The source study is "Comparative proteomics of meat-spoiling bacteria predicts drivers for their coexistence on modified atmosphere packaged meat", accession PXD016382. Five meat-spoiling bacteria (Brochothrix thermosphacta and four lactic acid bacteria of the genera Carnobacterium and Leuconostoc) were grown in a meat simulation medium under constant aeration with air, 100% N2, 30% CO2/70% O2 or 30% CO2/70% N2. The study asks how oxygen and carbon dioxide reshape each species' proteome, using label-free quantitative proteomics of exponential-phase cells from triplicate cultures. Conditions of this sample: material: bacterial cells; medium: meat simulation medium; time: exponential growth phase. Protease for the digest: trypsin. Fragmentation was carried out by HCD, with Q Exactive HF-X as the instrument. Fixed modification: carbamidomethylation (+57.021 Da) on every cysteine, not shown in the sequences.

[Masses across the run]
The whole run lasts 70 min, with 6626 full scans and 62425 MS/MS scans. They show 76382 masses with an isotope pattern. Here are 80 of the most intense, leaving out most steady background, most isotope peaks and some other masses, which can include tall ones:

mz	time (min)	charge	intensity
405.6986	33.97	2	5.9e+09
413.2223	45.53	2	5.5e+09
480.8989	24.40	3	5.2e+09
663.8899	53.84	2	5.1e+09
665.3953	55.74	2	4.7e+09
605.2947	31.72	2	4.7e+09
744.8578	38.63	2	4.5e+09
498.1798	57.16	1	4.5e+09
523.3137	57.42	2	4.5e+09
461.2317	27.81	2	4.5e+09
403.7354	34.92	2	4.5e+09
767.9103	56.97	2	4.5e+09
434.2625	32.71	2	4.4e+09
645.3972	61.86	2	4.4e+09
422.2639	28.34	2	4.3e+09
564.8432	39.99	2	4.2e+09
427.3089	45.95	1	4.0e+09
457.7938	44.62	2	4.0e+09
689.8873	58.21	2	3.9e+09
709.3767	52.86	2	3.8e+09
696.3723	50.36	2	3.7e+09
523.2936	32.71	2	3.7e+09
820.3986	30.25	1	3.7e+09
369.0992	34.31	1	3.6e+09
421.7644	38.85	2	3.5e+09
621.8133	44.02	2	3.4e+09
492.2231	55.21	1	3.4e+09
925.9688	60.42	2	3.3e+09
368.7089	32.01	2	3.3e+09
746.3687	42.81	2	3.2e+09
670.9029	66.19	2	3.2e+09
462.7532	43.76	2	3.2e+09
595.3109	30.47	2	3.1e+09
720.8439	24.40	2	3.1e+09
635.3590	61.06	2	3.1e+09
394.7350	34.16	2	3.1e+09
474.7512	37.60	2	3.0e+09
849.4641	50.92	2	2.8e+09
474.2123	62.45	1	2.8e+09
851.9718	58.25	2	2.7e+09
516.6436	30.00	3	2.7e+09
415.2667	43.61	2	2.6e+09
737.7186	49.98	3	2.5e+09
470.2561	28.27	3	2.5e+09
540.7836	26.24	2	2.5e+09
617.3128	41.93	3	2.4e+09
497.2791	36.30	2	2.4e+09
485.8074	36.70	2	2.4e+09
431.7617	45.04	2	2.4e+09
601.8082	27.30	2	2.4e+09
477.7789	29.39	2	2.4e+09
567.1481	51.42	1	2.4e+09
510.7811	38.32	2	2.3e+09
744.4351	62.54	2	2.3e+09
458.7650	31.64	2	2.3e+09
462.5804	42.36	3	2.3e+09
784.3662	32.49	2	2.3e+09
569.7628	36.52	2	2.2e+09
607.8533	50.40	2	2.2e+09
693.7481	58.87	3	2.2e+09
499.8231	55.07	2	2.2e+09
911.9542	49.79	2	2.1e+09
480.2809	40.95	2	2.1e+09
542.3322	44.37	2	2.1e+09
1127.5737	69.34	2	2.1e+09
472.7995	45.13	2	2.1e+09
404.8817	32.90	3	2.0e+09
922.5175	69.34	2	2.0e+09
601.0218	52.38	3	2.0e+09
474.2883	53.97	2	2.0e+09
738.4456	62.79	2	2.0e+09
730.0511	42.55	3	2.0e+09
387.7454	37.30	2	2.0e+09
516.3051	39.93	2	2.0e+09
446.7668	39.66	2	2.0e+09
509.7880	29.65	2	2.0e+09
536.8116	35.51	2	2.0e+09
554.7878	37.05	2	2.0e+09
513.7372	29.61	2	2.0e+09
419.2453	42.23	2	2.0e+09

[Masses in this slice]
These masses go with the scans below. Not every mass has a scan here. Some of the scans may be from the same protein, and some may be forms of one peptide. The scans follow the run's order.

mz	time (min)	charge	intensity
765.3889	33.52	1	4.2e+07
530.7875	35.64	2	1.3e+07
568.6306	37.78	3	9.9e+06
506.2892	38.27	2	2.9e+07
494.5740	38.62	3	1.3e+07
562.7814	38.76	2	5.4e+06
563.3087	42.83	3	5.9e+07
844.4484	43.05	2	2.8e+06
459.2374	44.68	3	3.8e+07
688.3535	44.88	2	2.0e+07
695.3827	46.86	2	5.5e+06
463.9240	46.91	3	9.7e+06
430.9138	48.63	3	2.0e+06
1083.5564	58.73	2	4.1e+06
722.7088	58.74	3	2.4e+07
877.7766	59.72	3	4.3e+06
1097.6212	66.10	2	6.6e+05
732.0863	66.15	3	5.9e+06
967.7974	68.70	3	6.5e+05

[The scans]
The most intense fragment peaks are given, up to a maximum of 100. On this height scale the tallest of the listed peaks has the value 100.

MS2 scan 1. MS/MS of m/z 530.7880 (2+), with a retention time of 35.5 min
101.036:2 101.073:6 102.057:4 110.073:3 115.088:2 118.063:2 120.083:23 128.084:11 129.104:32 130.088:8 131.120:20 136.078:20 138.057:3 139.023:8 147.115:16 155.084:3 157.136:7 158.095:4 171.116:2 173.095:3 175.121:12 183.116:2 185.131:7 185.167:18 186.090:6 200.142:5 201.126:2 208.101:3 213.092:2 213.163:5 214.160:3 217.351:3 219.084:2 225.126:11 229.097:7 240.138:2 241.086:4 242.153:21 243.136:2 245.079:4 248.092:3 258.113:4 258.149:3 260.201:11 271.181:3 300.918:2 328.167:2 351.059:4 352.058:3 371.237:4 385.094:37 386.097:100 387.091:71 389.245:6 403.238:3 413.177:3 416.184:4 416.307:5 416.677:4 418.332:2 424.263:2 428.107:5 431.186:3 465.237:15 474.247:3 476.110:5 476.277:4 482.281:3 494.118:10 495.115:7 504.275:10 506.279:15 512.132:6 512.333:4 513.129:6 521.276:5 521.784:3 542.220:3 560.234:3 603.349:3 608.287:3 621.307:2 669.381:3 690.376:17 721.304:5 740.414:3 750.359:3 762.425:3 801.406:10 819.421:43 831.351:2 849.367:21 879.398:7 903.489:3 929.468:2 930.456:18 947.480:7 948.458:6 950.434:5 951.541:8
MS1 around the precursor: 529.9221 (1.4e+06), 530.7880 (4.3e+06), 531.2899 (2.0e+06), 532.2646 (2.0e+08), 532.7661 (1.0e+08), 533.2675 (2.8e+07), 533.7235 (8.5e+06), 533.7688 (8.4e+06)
Rank 1: IQESVDELK (99%)
From: GTP diphosphokinase (RAK27_05020, A0AAW9JR63)
Identified fragments: 101.073 imm Q; 102.057 imm E; 129.104 y1-H2O; 130.088 y1-NH3; 147.115 y1; 214.160 a2; 225.126 b2-NH3; 242.153 b2; 260.201 y2; 371.237 y3-H2O; 389.245 y3; 431.186 ESVD internal; 465.237 y8-H2O^2+; 474.247 y8^2+; 504.275 y4; 521.784 precursor-H2O^2+; 603.349 y5; 690.376 y6; 801.406 y7-H2O; 819.421 y7; 929.468 y8-H2O; 930.456 y8-NH3; 947.480 y8

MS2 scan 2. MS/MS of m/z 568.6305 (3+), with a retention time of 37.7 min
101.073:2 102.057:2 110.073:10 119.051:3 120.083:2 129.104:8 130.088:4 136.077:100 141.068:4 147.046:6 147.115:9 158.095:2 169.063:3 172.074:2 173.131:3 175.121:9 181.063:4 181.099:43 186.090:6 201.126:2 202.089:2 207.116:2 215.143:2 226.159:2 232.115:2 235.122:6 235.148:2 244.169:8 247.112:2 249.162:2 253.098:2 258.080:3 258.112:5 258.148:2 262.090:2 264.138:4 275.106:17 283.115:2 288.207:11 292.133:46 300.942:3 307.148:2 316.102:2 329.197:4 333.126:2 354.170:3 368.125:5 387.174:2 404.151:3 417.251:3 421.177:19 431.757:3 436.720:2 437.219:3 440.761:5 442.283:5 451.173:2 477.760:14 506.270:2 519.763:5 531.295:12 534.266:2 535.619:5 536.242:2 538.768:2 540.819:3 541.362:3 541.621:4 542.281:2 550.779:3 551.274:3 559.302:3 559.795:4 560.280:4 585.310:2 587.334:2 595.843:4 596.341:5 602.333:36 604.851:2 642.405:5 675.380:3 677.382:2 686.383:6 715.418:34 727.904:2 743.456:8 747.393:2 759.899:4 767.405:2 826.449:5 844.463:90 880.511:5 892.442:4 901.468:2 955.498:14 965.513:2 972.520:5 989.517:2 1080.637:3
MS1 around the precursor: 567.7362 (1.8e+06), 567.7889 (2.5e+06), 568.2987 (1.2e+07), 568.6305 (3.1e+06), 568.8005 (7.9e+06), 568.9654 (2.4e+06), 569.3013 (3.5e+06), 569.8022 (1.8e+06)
Rank 1: ANM[Oxidation]YQSIHTTVIGPR (99%)
From: GTP diphosphokinase (RAK27_05020, A0AAW9JR63)
Identified fragments: 101.073 imm Q; 110.073 imm H; 136.077 imm Y; 158.095 a2; 169.063 b2-NH3; 175.121 y1; 186.090 b2; 316.102 b3-NH3; 329.197 y3; 333.126 b3; 431.757 y8-H2O^2+; 440.761 y8^2+; 442.283 y4; 540.819 y10^2+; 595.843 y11-H2O^2+; 596.341 y11-NH3^2+; 604.851 y11^2+; 642.405 y6; 677.382 y12-H2O^2+; 686.383 y12^2+; 727.904 y13-CH4SO^2+; 743.456 y7; 759.899 y13^2+; 880.511 y8; 1080.637 y10
Apparently also in the isolation window: YQEIANEIR (2+, m/z 568.30): 288.207 y2; 292.133 b2; 417.251 y3; 421.177 b3; 531.295 y4; 534.266 b4; 602.333 y5; 715.418 y6; 844.463 y7; 972.520 y8

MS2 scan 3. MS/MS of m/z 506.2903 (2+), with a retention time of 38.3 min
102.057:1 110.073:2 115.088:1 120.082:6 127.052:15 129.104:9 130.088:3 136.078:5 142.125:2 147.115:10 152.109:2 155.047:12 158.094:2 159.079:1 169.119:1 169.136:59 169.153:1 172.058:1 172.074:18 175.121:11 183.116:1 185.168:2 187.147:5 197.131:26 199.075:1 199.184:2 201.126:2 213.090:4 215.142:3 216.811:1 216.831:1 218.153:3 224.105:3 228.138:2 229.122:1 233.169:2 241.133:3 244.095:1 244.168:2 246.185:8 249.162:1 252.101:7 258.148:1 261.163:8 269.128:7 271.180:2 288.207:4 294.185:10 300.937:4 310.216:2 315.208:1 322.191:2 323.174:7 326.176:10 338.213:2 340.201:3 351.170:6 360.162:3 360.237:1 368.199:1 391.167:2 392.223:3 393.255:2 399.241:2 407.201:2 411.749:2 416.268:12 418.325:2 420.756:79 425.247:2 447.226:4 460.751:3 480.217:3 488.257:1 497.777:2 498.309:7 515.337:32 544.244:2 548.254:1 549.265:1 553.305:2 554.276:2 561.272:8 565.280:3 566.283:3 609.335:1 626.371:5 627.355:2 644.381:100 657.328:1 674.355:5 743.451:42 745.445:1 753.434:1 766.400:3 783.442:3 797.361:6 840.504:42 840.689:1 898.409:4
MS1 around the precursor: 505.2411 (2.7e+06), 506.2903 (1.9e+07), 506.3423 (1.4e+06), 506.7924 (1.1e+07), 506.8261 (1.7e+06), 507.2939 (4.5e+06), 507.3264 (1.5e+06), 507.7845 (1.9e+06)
Rank 1: GNPVEVQIR (99%)
From: GTP diphosphokinase (RAK27_05020, A0AAW9JR63)
Identified fragments: 102.057 imm E; 155.047 b2-NH3; 158.094 y1-NH3; 169.136 PV-CO internal; 172.074 b2; 175.121 y1; 197.131 PV internal; 201.126 VE-CO internal; 228.138 VQ internal; 229.122 VE internal; 241.133 a3; 252.101 b3-NH3; 269.128 b3; 271.180 y2-NH3; 288.207 y2; 326.176 PVE internal; 340.201 a4; 351.170 b4-NH3; 368.199 b4; 399.241 y3-NH3; 411.749 y7-H2O^2+; 416.268 y3; 420.756 y7^2+; 425.247 PVEV internal; 480.217 b5-NH3; 497.777 precursor-NH3^2+; 498.309 y4-NH3; 515.337 y4; 553.305 PVEVQ internal; 626.371 y5-H2O; 627.355 y5-NH3; 644.381 y5; 743.451 y6; 840.504 y7
Apparently also in the isolation window: LTNEFMEK (2+, m/z 506.25): 147.115 y1; 215.142 b2; 407.201 y3; 554.276 y4; 797.361 y6; 898.409 y7

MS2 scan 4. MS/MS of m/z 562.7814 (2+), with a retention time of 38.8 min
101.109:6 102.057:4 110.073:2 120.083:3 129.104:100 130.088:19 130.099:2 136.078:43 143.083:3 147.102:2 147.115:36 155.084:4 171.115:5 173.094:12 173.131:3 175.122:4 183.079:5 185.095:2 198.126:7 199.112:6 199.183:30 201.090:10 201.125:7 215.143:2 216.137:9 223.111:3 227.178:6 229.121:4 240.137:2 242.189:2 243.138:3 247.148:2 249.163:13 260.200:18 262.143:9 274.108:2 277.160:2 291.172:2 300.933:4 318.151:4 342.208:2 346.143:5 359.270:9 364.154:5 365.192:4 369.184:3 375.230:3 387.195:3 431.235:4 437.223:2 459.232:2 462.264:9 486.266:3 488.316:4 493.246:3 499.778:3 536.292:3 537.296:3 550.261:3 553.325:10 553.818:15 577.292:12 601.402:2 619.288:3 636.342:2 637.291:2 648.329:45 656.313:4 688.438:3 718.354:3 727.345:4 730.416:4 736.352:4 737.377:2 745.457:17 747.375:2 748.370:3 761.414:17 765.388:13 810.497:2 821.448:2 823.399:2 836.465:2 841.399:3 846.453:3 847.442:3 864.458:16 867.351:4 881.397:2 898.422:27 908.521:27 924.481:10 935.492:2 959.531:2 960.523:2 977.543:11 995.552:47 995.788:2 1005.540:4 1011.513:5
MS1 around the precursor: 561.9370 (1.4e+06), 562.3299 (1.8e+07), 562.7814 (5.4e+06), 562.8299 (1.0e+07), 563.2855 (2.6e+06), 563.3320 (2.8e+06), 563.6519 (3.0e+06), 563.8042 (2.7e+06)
Rank 1: EAYIADSIDK (90%)
From: GTP diphosphokinase (RAK27_05020, A0AAW9JR63)
Identified fragments: 101.109 imm K; 102.057 a1; 129.104 y1-H2O; 130.088 y1-NH3; 136.078 imm Y; 147.115 y1; 173.094 a2; 183.079 b2-H2O; 201.090 b2; 262.143 y2; 274.108 ADS internal; 346.143 b3-H2O; 364.154 b3; 375.230 y3; 387.195 IADS internal; 459.232 b4-H2O; 462.264 y4; 577.292 y5; 648.329 y6; 761.414 y7; 924.481 y8
Apparently also in the isolation window: KSYGSLEVLK (2+, m/z 562.33): 216.137 b2; 260.200 y2; 359.270 y3; 488.316 y4; 601.402 y5; 636.342 b6; 688.438 y6; 745.457 y7; 765.388 b7; 864.458 b8; 908.521 y8; 977.543 b9; 995.552 y9

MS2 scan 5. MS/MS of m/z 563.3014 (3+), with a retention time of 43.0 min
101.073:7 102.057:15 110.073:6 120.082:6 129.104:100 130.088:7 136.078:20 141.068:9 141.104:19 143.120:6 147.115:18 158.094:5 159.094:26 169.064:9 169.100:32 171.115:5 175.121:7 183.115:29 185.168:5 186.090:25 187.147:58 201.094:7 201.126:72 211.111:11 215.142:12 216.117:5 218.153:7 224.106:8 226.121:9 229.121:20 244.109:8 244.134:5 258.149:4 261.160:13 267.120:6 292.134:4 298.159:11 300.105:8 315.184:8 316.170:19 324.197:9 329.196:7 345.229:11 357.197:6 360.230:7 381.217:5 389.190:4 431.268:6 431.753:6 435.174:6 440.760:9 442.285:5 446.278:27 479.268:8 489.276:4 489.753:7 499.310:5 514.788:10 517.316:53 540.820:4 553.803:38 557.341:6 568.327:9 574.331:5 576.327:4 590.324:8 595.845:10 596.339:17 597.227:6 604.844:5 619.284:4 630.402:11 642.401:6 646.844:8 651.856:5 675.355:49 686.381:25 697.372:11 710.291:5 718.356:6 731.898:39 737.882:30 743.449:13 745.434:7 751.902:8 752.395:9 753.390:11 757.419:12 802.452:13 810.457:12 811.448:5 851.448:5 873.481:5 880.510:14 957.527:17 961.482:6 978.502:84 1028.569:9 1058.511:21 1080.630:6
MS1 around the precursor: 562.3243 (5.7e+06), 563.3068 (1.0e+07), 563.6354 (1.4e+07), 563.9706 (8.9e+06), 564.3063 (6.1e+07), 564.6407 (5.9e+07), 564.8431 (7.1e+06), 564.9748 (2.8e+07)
Compared with scan 2, this peptide measures about 15.99 Da lighter. Recurring here: that scan's y6, y7, y8, y8^2+, y10, y10^2+, y11^2+ and y12^2+. Shifted by that mass, divided by the ion's charge: scan 2's y13^2+ to 751.902.
Rank 1: ANMYQSIHTTVIGPR (99%)
From: GTP diphosphokinase (RAK27_05020, A0AAW9JR63)
Identified fragments: 101.073 imm Q; 110.073 imm H; 136.078 imm Y; 158.094 a2; 169.064 b2-NH3; 175.121 y1; 186.090 b2; 300.105 b3-NH3; 329.196 y3; 431.753 y8-H2O^2+; 440.760 y8^2+; 442.285 y4; 540.820 y10^2+; 595.845 y11-H2O^2+; 596.339 y11-NH3^2+; 604.844 y11^2+; 642.401 y6; 686.381 y12^2+; 743.449 y7; 751.902 y13^2+; 880.510 y8; 1080.630 y10
Apparently also in the isolation window: KVSELEAEGDIATGIR (3+, m/z 563.31): 345.229 y3; 446.278 y4; 517.316 y5; 630.402 y6; 745.434 y7; 757.419 b7; 802.452 y8; 1058.511 b10

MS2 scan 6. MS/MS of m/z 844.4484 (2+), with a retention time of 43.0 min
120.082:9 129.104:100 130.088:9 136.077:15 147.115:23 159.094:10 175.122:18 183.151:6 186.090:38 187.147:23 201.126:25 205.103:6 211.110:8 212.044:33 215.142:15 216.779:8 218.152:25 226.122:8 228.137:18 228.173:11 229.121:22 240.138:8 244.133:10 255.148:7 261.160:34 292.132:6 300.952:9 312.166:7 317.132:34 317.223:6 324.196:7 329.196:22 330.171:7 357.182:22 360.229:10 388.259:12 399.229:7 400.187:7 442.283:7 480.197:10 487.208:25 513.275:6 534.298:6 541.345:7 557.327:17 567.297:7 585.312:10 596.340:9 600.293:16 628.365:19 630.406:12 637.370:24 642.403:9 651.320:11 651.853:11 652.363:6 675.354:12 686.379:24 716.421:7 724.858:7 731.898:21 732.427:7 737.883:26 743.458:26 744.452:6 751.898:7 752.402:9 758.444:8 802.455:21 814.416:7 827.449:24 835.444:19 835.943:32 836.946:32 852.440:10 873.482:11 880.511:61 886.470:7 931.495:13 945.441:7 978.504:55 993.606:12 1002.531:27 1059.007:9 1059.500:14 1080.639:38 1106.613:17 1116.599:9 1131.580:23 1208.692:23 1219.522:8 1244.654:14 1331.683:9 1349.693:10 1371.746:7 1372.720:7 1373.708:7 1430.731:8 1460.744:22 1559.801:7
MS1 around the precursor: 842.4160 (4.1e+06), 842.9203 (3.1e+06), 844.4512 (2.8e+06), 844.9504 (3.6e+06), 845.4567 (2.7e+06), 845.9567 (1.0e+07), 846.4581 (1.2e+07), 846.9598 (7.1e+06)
The same neutral mass as scan 5, in a different charge state and at about the same time. Recurring here: that scan's y3, y4, y6, y7, y8, y10, y12^2+ and y13^2+.
Rank 1: ANMYQSIHTTVIGPR (99%)
From: GTP diphosphokinase (RAK27_05020, A0AAW9JR63)
Identified fragments: 136.077 imm Y; 175.122 y1; 186.090 b2; 255.148 y2-NH3; 312.166 y3-NH3; 317.132 b3; 329.196 y3; 442.283 y4; 480.197 b4; 541.345 y5; 596.340 y11-NH3^2+; 642.403 y6; 686.379 y12^2+; 743.458 y7; 751.898 y13^2+; 752.402 y13^2+ isotope; 835.444 precursor-H2O^2+; 835.943 precursor-NH3^2+; 880.511 y8; 945.441 b8; 993.606 y9; 1080.639 y10; 1208.692 y11; 1371.746 y12
Apparently also in the isolation window: KVSELEAEGDIATGIR (2+, m/z 844.46): 228.173 b2; 630.406 y6; 802.455 y8; 931.495 y9; 1002.531 y10; 1131.580 y11; 1373.708 y13; 1460.744 y14; 1559.801 y15

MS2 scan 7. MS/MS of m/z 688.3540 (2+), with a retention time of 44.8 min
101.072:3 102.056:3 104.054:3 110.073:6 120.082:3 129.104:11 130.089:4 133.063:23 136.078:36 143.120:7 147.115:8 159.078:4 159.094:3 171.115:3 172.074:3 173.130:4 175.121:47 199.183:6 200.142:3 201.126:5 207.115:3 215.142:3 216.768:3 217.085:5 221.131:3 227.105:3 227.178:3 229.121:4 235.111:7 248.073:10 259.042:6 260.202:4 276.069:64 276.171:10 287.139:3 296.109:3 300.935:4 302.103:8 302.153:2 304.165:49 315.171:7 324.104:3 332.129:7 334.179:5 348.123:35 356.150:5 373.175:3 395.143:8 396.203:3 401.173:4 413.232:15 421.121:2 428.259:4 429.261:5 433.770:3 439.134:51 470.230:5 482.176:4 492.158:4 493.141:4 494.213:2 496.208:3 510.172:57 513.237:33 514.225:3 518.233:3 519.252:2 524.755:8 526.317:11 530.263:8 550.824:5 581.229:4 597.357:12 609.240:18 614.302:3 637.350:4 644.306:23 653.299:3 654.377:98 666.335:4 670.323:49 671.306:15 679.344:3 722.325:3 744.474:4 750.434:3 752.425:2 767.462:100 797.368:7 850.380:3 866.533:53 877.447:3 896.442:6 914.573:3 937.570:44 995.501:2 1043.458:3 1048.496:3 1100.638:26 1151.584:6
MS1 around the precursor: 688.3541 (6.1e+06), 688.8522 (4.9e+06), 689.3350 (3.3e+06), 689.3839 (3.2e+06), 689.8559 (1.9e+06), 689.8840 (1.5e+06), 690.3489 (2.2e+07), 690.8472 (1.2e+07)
Rank 1: DCYAVLGAIHTR (99%)
From: GTP diphosphokinase (RAK27_05020, A0AAW9JR63)
Identified fragments: 110.073 imm H; 136.078 imm Y; 143.120 AV-CO internal; 171.115 AV internal; 175.121 y1; 207.115 YA-CO internal; 235.111 YA internal; 248.073 a2; 276.069 b2; 276.171 y2; 296.109 CY-CO internal; 324.104 CY internal; 334.179 YAV internal; 395.143 CYA internal; 396.203 y3-NH3; 413.232 y3; 421.121 b3-H2O; 433.770 y8^2+; 439.134 b3; 482.176 a4; 492.158 b4-H2O; 494.213 CYAV internal; 510.172 b4; 526.317 y4; 550.824 y10^2+; 597.357 y5; 609.240 b5; 637.350 y6-NH3; 654.377 y6; 679.344 precursor-H2O^2+; 722.325 b6; 750.434 y7-NH3; 767.462 y7; 850.380 b8; 866.533 y8; 937.570 y9; 1100.638 y10

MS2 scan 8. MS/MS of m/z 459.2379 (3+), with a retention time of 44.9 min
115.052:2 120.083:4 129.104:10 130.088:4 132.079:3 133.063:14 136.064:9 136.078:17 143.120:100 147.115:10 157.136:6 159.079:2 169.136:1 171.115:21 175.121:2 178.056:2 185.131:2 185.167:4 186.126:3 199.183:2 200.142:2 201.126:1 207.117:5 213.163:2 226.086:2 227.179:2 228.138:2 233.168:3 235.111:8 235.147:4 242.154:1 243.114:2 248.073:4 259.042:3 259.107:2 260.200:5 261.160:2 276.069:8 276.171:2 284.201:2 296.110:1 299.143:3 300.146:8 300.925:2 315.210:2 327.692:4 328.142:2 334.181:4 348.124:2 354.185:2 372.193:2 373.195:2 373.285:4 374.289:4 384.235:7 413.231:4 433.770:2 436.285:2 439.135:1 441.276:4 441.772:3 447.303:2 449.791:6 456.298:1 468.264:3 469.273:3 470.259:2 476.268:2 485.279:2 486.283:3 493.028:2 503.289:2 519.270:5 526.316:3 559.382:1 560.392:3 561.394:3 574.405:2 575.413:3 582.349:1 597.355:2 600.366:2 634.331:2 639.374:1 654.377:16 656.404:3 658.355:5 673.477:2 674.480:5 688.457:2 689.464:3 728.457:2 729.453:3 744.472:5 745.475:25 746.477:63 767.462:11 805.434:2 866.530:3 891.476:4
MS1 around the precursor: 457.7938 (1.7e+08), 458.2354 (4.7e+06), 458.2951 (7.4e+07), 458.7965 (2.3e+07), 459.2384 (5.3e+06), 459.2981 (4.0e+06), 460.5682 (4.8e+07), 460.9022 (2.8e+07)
The same neutral mass as scan 7, at another charge and at about the same time. Shared peaks include that scan's y2, y3, y4, y5, y6, y7, y8 and y8^2+.
Rank 1: DCYAVLGAIHTR (99%)
From: GTP diphosphokinase (RAK27_05020, A0AAW9JR63)
Identified fragments: 136.078 imm Y; 175.121 y1; 207.117 y3^2+; 248.073 a2; 276.069 b2; 276.171 y2; 327.692 y6^2+; 384.235 y7^2+; 413.231 y3; 433.770 y8^2+; 439.135 b3; 526.316 y4; 597.355 y5; 654.377 y6; 767.462 y7; 866.530 y8

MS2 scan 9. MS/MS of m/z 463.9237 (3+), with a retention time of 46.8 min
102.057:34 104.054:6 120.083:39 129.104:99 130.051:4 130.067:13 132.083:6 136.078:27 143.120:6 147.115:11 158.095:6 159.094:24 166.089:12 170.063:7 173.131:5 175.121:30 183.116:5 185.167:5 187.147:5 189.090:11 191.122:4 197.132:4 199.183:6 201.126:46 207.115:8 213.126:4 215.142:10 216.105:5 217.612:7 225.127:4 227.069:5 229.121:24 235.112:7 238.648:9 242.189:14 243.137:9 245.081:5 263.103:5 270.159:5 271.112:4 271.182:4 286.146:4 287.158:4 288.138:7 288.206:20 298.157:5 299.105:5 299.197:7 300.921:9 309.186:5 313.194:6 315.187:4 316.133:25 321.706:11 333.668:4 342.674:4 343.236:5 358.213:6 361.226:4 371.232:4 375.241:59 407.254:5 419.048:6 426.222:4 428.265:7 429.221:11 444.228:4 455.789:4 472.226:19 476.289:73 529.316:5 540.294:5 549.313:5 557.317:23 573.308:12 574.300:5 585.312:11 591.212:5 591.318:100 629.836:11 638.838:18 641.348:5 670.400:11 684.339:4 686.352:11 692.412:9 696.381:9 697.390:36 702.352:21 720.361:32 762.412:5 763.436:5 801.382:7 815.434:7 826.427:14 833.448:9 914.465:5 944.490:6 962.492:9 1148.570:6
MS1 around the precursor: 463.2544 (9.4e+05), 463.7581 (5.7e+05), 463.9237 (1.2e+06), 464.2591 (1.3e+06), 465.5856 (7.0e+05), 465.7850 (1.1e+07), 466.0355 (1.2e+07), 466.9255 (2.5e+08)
Rank 1: IKWELEDTSLR (99%)
From: GTP diphosphokinase (RAK27_05020, A0AAW9JR63)
Identified fragments: 102.057 imm E; 158.095 y1-NH3; 159.094 imm W; 173.131 SL-CO internal; 175.121 y1; 183.116 SL-H2O internal; 189.090 TS internal; 201.126 SL internal; 215.142 EL-CO internal; 225.127 EL-H2O internal; 227.069 ED-H2O internal; 238.648 y4^2+; 242.189 b2; 243.137 EL internal; 245.081 ED internal; 270.159 b4-H2O^2+; 271.182 y2-NH3; 287.158 y5-H2O^2+; 288.138 WE-CO internal; 288.206 y2; 315.187 KW internal; 316.133 WE internal; 358.213 y3-NH3; 375.241 y3; 426.222 KWE-H2O internal; 428.265 b3; 429.221 WEL internal; 444.228 KWE internal; 476.289 y4; 540.294 b4-NH3; 557.317 b4; 573.308 y5-H2O; 591.318 y5; 629.836 y10-H2O^2+; 638.838 y10^2+; 670.400 b5; 702.352 y6-H2O; 720.361 y6; 815.434 y7-H2O; 833.448 y7; 914.465 b7; 944.490 y8-H2O; 962.492 y8; 1148.570 y9

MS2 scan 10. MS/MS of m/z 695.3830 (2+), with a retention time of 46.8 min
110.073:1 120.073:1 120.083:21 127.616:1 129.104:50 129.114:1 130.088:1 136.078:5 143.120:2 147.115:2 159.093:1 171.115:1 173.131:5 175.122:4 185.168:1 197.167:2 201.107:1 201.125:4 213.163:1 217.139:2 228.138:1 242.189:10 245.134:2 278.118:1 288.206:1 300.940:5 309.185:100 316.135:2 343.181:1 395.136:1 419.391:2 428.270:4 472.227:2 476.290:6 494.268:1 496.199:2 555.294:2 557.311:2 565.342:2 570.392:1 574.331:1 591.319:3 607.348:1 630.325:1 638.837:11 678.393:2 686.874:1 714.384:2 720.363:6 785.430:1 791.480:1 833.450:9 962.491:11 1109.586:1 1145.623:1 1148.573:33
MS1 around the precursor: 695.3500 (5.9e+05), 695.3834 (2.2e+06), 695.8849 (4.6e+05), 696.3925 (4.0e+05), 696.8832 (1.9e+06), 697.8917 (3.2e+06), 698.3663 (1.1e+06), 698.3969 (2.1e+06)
Same neutral mass as scan 9, in a different charge state and at about the same time. The peaks in common include scan 9's y2, y4, y5, y6, y7, y8, y9 and y10^2+.
Rank 1: IKWELEDTSLR (99%)
From: GTP diphosphokinase (RAK27_05020, A0AAW9JR63)
Identified fragments: 129.114 imm R; 159.093 imm W; 175.122 y1; 242.189 b2; 288.206 y2; 428.270 b3; 476.290 y4; 557.311 b4; 591.319 y5; 630.325 y10-NH3^2+; 638.837 y10^2+; 686.874 precursor-NH3^2+; 720.363 y6; 833.450 y7; 962.491 y8; 1148.573 y9

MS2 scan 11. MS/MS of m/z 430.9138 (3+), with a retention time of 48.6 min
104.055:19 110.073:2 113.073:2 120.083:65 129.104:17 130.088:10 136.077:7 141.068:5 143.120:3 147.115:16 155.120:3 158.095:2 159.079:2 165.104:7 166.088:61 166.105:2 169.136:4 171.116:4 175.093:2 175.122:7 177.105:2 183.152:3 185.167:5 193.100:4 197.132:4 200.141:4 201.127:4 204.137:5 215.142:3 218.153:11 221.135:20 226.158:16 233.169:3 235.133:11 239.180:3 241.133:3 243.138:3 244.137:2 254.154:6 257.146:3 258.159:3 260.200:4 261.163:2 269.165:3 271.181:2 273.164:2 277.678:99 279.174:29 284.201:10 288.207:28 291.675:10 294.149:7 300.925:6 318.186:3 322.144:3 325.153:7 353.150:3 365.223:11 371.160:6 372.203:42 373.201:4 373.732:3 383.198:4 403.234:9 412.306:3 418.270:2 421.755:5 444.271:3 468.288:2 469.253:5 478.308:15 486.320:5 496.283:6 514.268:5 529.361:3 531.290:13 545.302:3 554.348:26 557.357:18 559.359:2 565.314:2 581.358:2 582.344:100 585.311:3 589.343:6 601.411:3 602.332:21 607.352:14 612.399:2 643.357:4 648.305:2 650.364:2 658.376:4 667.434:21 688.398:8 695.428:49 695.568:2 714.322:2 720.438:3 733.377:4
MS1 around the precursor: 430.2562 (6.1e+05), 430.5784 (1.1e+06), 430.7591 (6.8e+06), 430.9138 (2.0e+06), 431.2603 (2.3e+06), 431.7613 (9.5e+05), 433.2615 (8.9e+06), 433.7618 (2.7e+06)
Rank 1: KMLLAMAQDLR with an M+1 precursor (99%)
From: GTP diphosphokinase (RAK27_05020, A0AAW9JR63)
Identified fragments: 104.055 imm M; 158.095 y1-NH3; 175.122 y1; 257.146 y4-H2O^2+; 271.181 y2-NH3; 288.207 y2; 403.234 y3; 486.320 b4; 514.268 y4-NH3; 529.361 a5; 531.290 y4; 557.357 b5; 585.311 y5-NH3; 602.332 y5; 688.398 b6; 733.377 y6

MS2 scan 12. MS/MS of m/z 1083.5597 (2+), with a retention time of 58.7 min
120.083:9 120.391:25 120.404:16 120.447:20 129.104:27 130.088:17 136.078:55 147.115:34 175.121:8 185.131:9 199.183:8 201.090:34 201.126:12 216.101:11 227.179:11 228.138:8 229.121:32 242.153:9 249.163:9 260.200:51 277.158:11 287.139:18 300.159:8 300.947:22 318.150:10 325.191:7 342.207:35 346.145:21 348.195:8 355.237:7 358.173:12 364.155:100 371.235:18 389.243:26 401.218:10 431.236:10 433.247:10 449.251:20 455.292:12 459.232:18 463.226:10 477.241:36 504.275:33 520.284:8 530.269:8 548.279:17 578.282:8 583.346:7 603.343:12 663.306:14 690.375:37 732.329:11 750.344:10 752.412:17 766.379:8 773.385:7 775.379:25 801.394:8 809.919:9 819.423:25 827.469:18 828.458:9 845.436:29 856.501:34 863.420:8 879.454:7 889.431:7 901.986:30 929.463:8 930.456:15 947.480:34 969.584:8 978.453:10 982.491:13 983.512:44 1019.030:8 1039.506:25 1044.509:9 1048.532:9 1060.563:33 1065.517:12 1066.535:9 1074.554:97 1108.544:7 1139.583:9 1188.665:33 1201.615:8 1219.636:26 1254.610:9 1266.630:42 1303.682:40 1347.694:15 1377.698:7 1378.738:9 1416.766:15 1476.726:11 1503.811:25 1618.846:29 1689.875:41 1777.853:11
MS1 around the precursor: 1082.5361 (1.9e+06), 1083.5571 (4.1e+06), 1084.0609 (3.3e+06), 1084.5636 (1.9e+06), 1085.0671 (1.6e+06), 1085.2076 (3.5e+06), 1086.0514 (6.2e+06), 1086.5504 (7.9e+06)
Relative to scan 4, this peptide measures about 1041.56 Da heavier. Shared peaks include that scan's b2, b3 and y1. Shifted by that mass: scan 4's y2 to 1303.682 (y11 here), y3 to 1416.766 (y12 here), y4 to 1503.811 (y13 here), y5 to 1618.846 (y14 here), y6 to 1689.875 (y15 here).
Rank 1: EAYIADSIDKIQESVDELK (99%)
From: GTP diphosphokinase (RAK27_05020, A0AAW9JR63)
Identified fragments: 129.104 y1-H2O; 130.088 y1-NH3; 136.078 imm Y; 147.115 y1; 185.131 IA internal; 201.090 b2; 201.126 SI internal; 229.121 ID internal; 242.153 IQ internal; 249.163 YI-CO internal; 260.200 y2; 277.158 YI internal; 300.159 IAD internal; 346.145 b3-H2O; 348.195 AYI internal; 364.155 b3; 371.235 y3-H2O; 389.243 y3; 459.232 b4-H2O; 463.226 YIAD internal; 477.241 b4; 504.275 y4; 520.284 a5; 530.269 b5-H2O; 548.279 b5; 603.343 y5; 663.306 b6; 690.375 y6; 732.329 b7-H2O; 750.344 b7; 752.412 y13^2+; 773.385 b14-H2O^2+; 809.919 y14^2+; 819.423 y7; 845.436 y15^2+; 863.420 b8; 889.431 b16^2+; 901.986 y16^2+; 929.463 y8-H2O; 930.456 y8-NH3; 947.480 y8; 978.453 b9; 983.512 y17^2+; 1019.030 y18^2+; 1060.563 y9; 1074.554 precursor-H2O^2+; 1188.665 y10; 1201.615 b11-H2O; 1219.636 b11; 1303.682 y11; 1347.694 b12; 1416.766 y12; 1476.726 b13; 1503.811 y13; 1618.846 y14; 1689.875 y15; 1777.853 b16

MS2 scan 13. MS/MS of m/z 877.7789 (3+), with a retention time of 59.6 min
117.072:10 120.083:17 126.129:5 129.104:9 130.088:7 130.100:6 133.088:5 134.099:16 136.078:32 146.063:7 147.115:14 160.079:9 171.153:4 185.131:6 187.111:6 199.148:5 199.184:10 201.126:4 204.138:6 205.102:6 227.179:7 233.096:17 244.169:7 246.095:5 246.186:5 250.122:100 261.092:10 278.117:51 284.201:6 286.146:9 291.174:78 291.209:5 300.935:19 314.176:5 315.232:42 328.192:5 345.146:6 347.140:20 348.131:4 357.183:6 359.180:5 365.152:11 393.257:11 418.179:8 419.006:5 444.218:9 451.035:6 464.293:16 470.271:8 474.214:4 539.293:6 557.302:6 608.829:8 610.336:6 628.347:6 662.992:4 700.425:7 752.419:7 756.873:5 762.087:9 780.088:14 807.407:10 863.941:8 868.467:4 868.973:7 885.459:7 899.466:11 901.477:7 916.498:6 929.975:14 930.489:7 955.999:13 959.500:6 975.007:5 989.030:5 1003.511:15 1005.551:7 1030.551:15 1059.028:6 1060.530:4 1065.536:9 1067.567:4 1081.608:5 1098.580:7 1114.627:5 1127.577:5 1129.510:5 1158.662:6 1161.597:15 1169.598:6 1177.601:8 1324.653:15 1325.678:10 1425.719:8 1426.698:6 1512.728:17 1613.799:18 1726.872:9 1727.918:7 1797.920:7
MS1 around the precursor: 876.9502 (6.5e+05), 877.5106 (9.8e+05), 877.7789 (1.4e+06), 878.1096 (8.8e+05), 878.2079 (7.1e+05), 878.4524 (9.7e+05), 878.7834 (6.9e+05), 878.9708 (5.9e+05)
Rank 1: NYSAGEVIALTSTYMNSEHVAFVK (99%)
From: GTP diphosphokinase (RAK27_05020, A0AAW9JR63)
Identified fragments: 120.083 imm F; 129.104 y1-H2O; 130.088 y1-NH3; 136.078 imm Y; 147.115 y1; 246.186 y2; 250.122 a2; 261.092 b2-NH3; 278.117 b2; 284.201 VIA internal; 286.146 GEV internal; 345.146 SAGE internal; 347.140 b3-H2O; 348.131 b3-NH3; 357.183 AGEV internal; 365.152 b3; 393.257 y3; 418.179 b4-H2O; 464.293 y4; 700.425 y6; 756.873 y13^2+; 807.407 y14^2+; 863.941 y15^2+; 899.466 y8-NH3; 916.498 y8; 955.999 y17^2+; 1005.551 y18^2+; 1030.551 y9; 1098.580 y20^2+; 1161.597 y10; 1177.601 y22^2+; 1324.653 y11; 1425.719 y12; 1512.728 y13; 1613.799 y14; 1726.872 y15; 1797.920 y16

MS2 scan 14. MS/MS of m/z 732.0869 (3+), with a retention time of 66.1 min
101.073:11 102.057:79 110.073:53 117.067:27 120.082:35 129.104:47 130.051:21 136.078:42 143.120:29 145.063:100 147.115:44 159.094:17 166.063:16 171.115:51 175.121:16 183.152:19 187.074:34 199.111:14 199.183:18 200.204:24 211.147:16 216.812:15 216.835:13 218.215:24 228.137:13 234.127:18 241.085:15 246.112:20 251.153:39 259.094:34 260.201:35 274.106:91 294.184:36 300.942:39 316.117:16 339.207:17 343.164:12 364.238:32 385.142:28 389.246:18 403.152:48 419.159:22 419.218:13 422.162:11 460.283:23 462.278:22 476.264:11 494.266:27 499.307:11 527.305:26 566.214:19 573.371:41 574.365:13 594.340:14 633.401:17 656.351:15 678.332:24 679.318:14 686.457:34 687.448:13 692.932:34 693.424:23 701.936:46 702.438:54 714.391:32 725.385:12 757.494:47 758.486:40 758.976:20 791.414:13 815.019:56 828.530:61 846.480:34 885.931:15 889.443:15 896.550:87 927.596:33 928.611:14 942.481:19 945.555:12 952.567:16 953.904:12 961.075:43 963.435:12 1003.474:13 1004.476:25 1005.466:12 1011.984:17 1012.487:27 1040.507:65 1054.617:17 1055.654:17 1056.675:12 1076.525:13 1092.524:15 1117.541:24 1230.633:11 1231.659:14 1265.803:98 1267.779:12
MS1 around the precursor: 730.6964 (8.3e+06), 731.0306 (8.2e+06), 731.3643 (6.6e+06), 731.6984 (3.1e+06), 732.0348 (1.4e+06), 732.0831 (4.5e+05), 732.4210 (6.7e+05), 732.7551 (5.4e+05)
Rank 1: SGEEYIIHPIQVAAILAELK (99%)
From: GTP diphosphokinase (RAK27_05020, A0AAW9JR63)
Identified fragments: 101.073 imm Q; 102.057 imm E; 110.073 imm H; 117.067 a2; 129.104 y1-H2O; 136.078 imm Y; 143.120 VA-CO internal; 145.063 b2; 147.115 y1; 171.115 VA internal; 183.152 PI-CO internal; 187.074 GE internal; 211.147 PI internal; 228.137 QV internal; 241.085 EE-H2O internal; 246.112 a3; 251.153 IH internal; 259.094 EE internal; 260.201 y2; 274.106 b3; 316.117 GEE internal; 339.207 PIQ internal; 364.238 IIH internal; 385.142 b4-H2O; 389.246 y3; 403.152 b4; 422.162 EEY internal; 460.283 y4; 476.264 HPIQ internal; 527.305 YIIH internal; 566.214 b5; 573.371 y5; 633.401 y12^2+; 686.457 y6; 692.932 y13-H2O^2+; 693.424 y13-NH3^2+; 701.936 y13^2+; 702.438 y13^2+ isotope; 757.494 y7; 758.486 y14^2+; 815.019 y15^2+; 828.530 y8; 896.550 y16^2+; 927.596 y9; 952.567 y17-NH3^2+; 961.075 y17^2+; 1055.654 y10; 1265.803 y12

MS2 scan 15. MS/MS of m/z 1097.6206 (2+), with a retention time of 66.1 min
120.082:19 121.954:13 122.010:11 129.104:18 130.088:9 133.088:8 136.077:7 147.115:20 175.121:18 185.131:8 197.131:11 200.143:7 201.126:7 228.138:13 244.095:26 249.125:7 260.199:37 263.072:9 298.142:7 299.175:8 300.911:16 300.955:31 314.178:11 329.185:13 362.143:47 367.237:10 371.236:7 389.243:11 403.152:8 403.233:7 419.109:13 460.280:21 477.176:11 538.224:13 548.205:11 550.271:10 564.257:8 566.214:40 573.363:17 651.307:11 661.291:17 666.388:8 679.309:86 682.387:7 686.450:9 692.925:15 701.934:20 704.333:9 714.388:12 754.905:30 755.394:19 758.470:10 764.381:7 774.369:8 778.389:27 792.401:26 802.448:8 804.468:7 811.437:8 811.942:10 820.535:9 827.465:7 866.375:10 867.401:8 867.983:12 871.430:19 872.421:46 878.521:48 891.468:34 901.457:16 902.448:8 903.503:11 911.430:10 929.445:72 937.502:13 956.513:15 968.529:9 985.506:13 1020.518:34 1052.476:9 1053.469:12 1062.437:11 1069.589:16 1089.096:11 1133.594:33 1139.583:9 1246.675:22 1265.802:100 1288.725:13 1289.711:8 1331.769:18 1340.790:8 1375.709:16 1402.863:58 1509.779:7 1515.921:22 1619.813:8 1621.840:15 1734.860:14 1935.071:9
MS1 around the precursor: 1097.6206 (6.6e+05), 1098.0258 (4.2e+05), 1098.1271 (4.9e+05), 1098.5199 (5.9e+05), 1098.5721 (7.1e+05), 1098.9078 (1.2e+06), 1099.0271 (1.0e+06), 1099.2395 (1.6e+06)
Same neutral mass as scan 14, at another charge and at about the same time. Shared peaks include scan 14's y2, y3, y4, y5, y6, y12, y13^2+ and y14^2+.
Rank 1: SGEEYIIHPIQVAAILAELK (99%)
From: GTP diphosphokinase (RAK27_05020, A0AAW9JR63)
Identified fragments: 129.104 y1-H2O; 130.088 y1-NH3; 136.077 imm Y; 147.115 y1; 260.199 y2; 299.175 QVA internal; 371.236 y3-H2O; 389.243 y3; 403.152 b4; 460.280 y4; 548.205 b5-H2O; 566.214 b5; 573.363 y5; 651.307 a6; 661.291 b6-H2O; 679.309 b6; 686.450 y6; 692.925 y13-H2O^2+; 701.934 y13^2+; 754.905 b14^2+; 758.470 y14^2+; 774.369 b7-H2O; 802.448 b15-H2O^2+; 811.437 b15^2+; 811.942 b15^2+ isotope; 867.983 b16^2+; 903.503 b17^2+; 911.430 b8-H2O; 929.445 b8; 1089.096 precursor-NH3^2+; 1139.583 b10; 1265.802 y12; 1402.863 y13; 1515.921 y14; 1621.840 b15; 1935.071 b18
Apparently also in the isolation window: VDM[Oxidation]VDDEELLELVEM[Oxidation]EVR (2+, m/z 1098.02): 175.121 y1; 362.143 b3; 403.233 y3; 550.271 y4; 778.389 y6; 891.468 y7; 1020.518 y8; 1062.437 b9; 1133.594 y9; 1246.675 y10

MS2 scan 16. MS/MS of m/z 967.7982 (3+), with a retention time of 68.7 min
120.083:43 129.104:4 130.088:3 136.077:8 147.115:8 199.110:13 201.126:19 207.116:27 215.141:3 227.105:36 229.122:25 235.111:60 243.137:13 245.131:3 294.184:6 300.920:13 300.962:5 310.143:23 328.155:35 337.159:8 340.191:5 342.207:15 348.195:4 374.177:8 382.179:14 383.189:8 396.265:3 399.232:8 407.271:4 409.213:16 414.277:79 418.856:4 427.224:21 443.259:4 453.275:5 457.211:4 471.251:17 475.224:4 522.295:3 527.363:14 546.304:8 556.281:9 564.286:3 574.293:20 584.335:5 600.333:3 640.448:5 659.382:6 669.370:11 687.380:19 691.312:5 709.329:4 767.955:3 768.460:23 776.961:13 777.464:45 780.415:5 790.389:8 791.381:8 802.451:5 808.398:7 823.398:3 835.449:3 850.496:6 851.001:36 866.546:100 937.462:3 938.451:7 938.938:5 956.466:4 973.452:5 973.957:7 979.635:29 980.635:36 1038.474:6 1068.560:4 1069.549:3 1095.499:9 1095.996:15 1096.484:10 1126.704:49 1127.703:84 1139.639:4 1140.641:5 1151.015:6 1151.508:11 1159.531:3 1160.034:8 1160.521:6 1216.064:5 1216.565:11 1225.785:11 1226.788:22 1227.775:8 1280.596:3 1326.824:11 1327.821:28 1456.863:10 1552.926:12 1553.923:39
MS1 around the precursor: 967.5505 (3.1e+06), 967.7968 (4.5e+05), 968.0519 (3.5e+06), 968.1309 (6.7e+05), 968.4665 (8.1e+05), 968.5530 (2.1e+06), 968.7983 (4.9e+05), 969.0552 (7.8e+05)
Rank 1: DIIELQDEANDASDFMESVKEDIFK (90%)
From: GTP diphosphokinase (RAK27_05020, A0AAW9JR63)
Identified fragments: 120.083 imm F; 129.104 y1-H2O; 130.088 y1-NH3; 147.115 y1; 201.126 a2; 229.122 b2; 294.184 y2; 342.207 b3; 407.271 y3; 471.251 b4; 522.295 y4; 584.335 b5; 823.398 y14^2+; 938.451 b8-H2O; 956.466 b8; 973.452 y17^2+; 973.957 y17^2+ isotope; 1095.499 y19^2+; 1095.996 y19^2+ isotope; 1151.015 y20-NH3^2+; 1151.508 y20-NH3^2+ isotope; 1159.531 y20^2+; 1160.034 y20^2+ isotope; 1216.064 y21^2+; 1216.565 y21^2+ isotope; 1280.596 y22^2+
Apparently also in the isolation window: AYFPETVFLPEILPGIK (2+, m/z 967.55): 235.111 b2; 382.179 b3; 414.277 y4; 527.363 y5; 640.448 y6; 709.329 b6; 808.398 b7; 866.546 y8; 979.635 y9; 1126.704 y10; 1326.824 y12; 1552.926 y14

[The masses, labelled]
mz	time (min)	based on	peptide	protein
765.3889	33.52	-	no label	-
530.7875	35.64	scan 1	IQESVDELK	GTP diphosphokinase (A0AAW9JR63)
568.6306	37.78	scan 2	ANM[Oxidation]YQSIHTTVIGPR	GTP diphosphokinase (A0AAW9JR63)
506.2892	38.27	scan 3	GNPVEVQIR	GTP diphosphokinase (A0AAW9JR63)
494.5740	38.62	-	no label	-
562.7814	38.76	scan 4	EAYIADSIDK	GTP diphosphokinase (A0AAW9JR63)
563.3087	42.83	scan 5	ANMYQSIHTTVIGPR	GTP diphosphokinase (A0AAW9JR63)
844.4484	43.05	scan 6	ANMYQSIHTTVIGPR	GTP diphosphokinase (A0AAW9JR63)
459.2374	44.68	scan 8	DCYAVLGAIHTR	GTP diphosphokinase (A0AAW9JR63)
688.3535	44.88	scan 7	DCYAVLGAIHTR	GTP diphosphokinase (A0AAW9JR63)
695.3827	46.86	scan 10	IKWELEDTSLR	GTP diphosphokinase (A0AAW9JR63)
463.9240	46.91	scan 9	IKWELEDTSLR	GTP diphosphokinase (A0AAW9JR63)
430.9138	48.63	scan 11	KMLLAMAQDLR with an M+1 precursor	GTP diphosphokinase (A0AAW9JR63)
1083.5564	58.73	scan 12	EAYIADSIDKIQESVDELK	GTP diphosphokinase (A0AAW9JR63)
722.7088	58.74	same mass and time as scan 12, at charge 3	EAYIADSIDKIQESVDELK	GTP diphosphokinase (A0AAW9JR63)
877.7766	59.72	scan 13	NYSAGEVIALTSTYMNSEHVAFVK	GTP diphosphokinase (A0AAW9JR63)
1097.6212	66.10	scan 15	SGEEYIIHPIQVAAILAELK	GTP diphosphokinase (A0AAW9JR63)
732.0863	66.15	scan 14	SGEEYIIHPIQVAAILAELK	GTP diphosphokinase (A0AAW9JR63)
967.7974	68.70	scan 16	DIIELQDEANDASDFMESVKEDIFK	GTP diphosphokinase (A0AAW9JR63)

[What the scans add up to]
- Scans 1, 2, 3, 4, 5, 6, 7, 8, 9, 10, 11, 12, 13, 14, 15 and 16: 11 peptides of GTP diphosphokinase (RAK27_05020, A0AAW9JR63). These scans cover residues 6-29, 46-65, 126-136, 183-193, 215-233, 277-288, 305-328 and 368-392 of its 736 residues.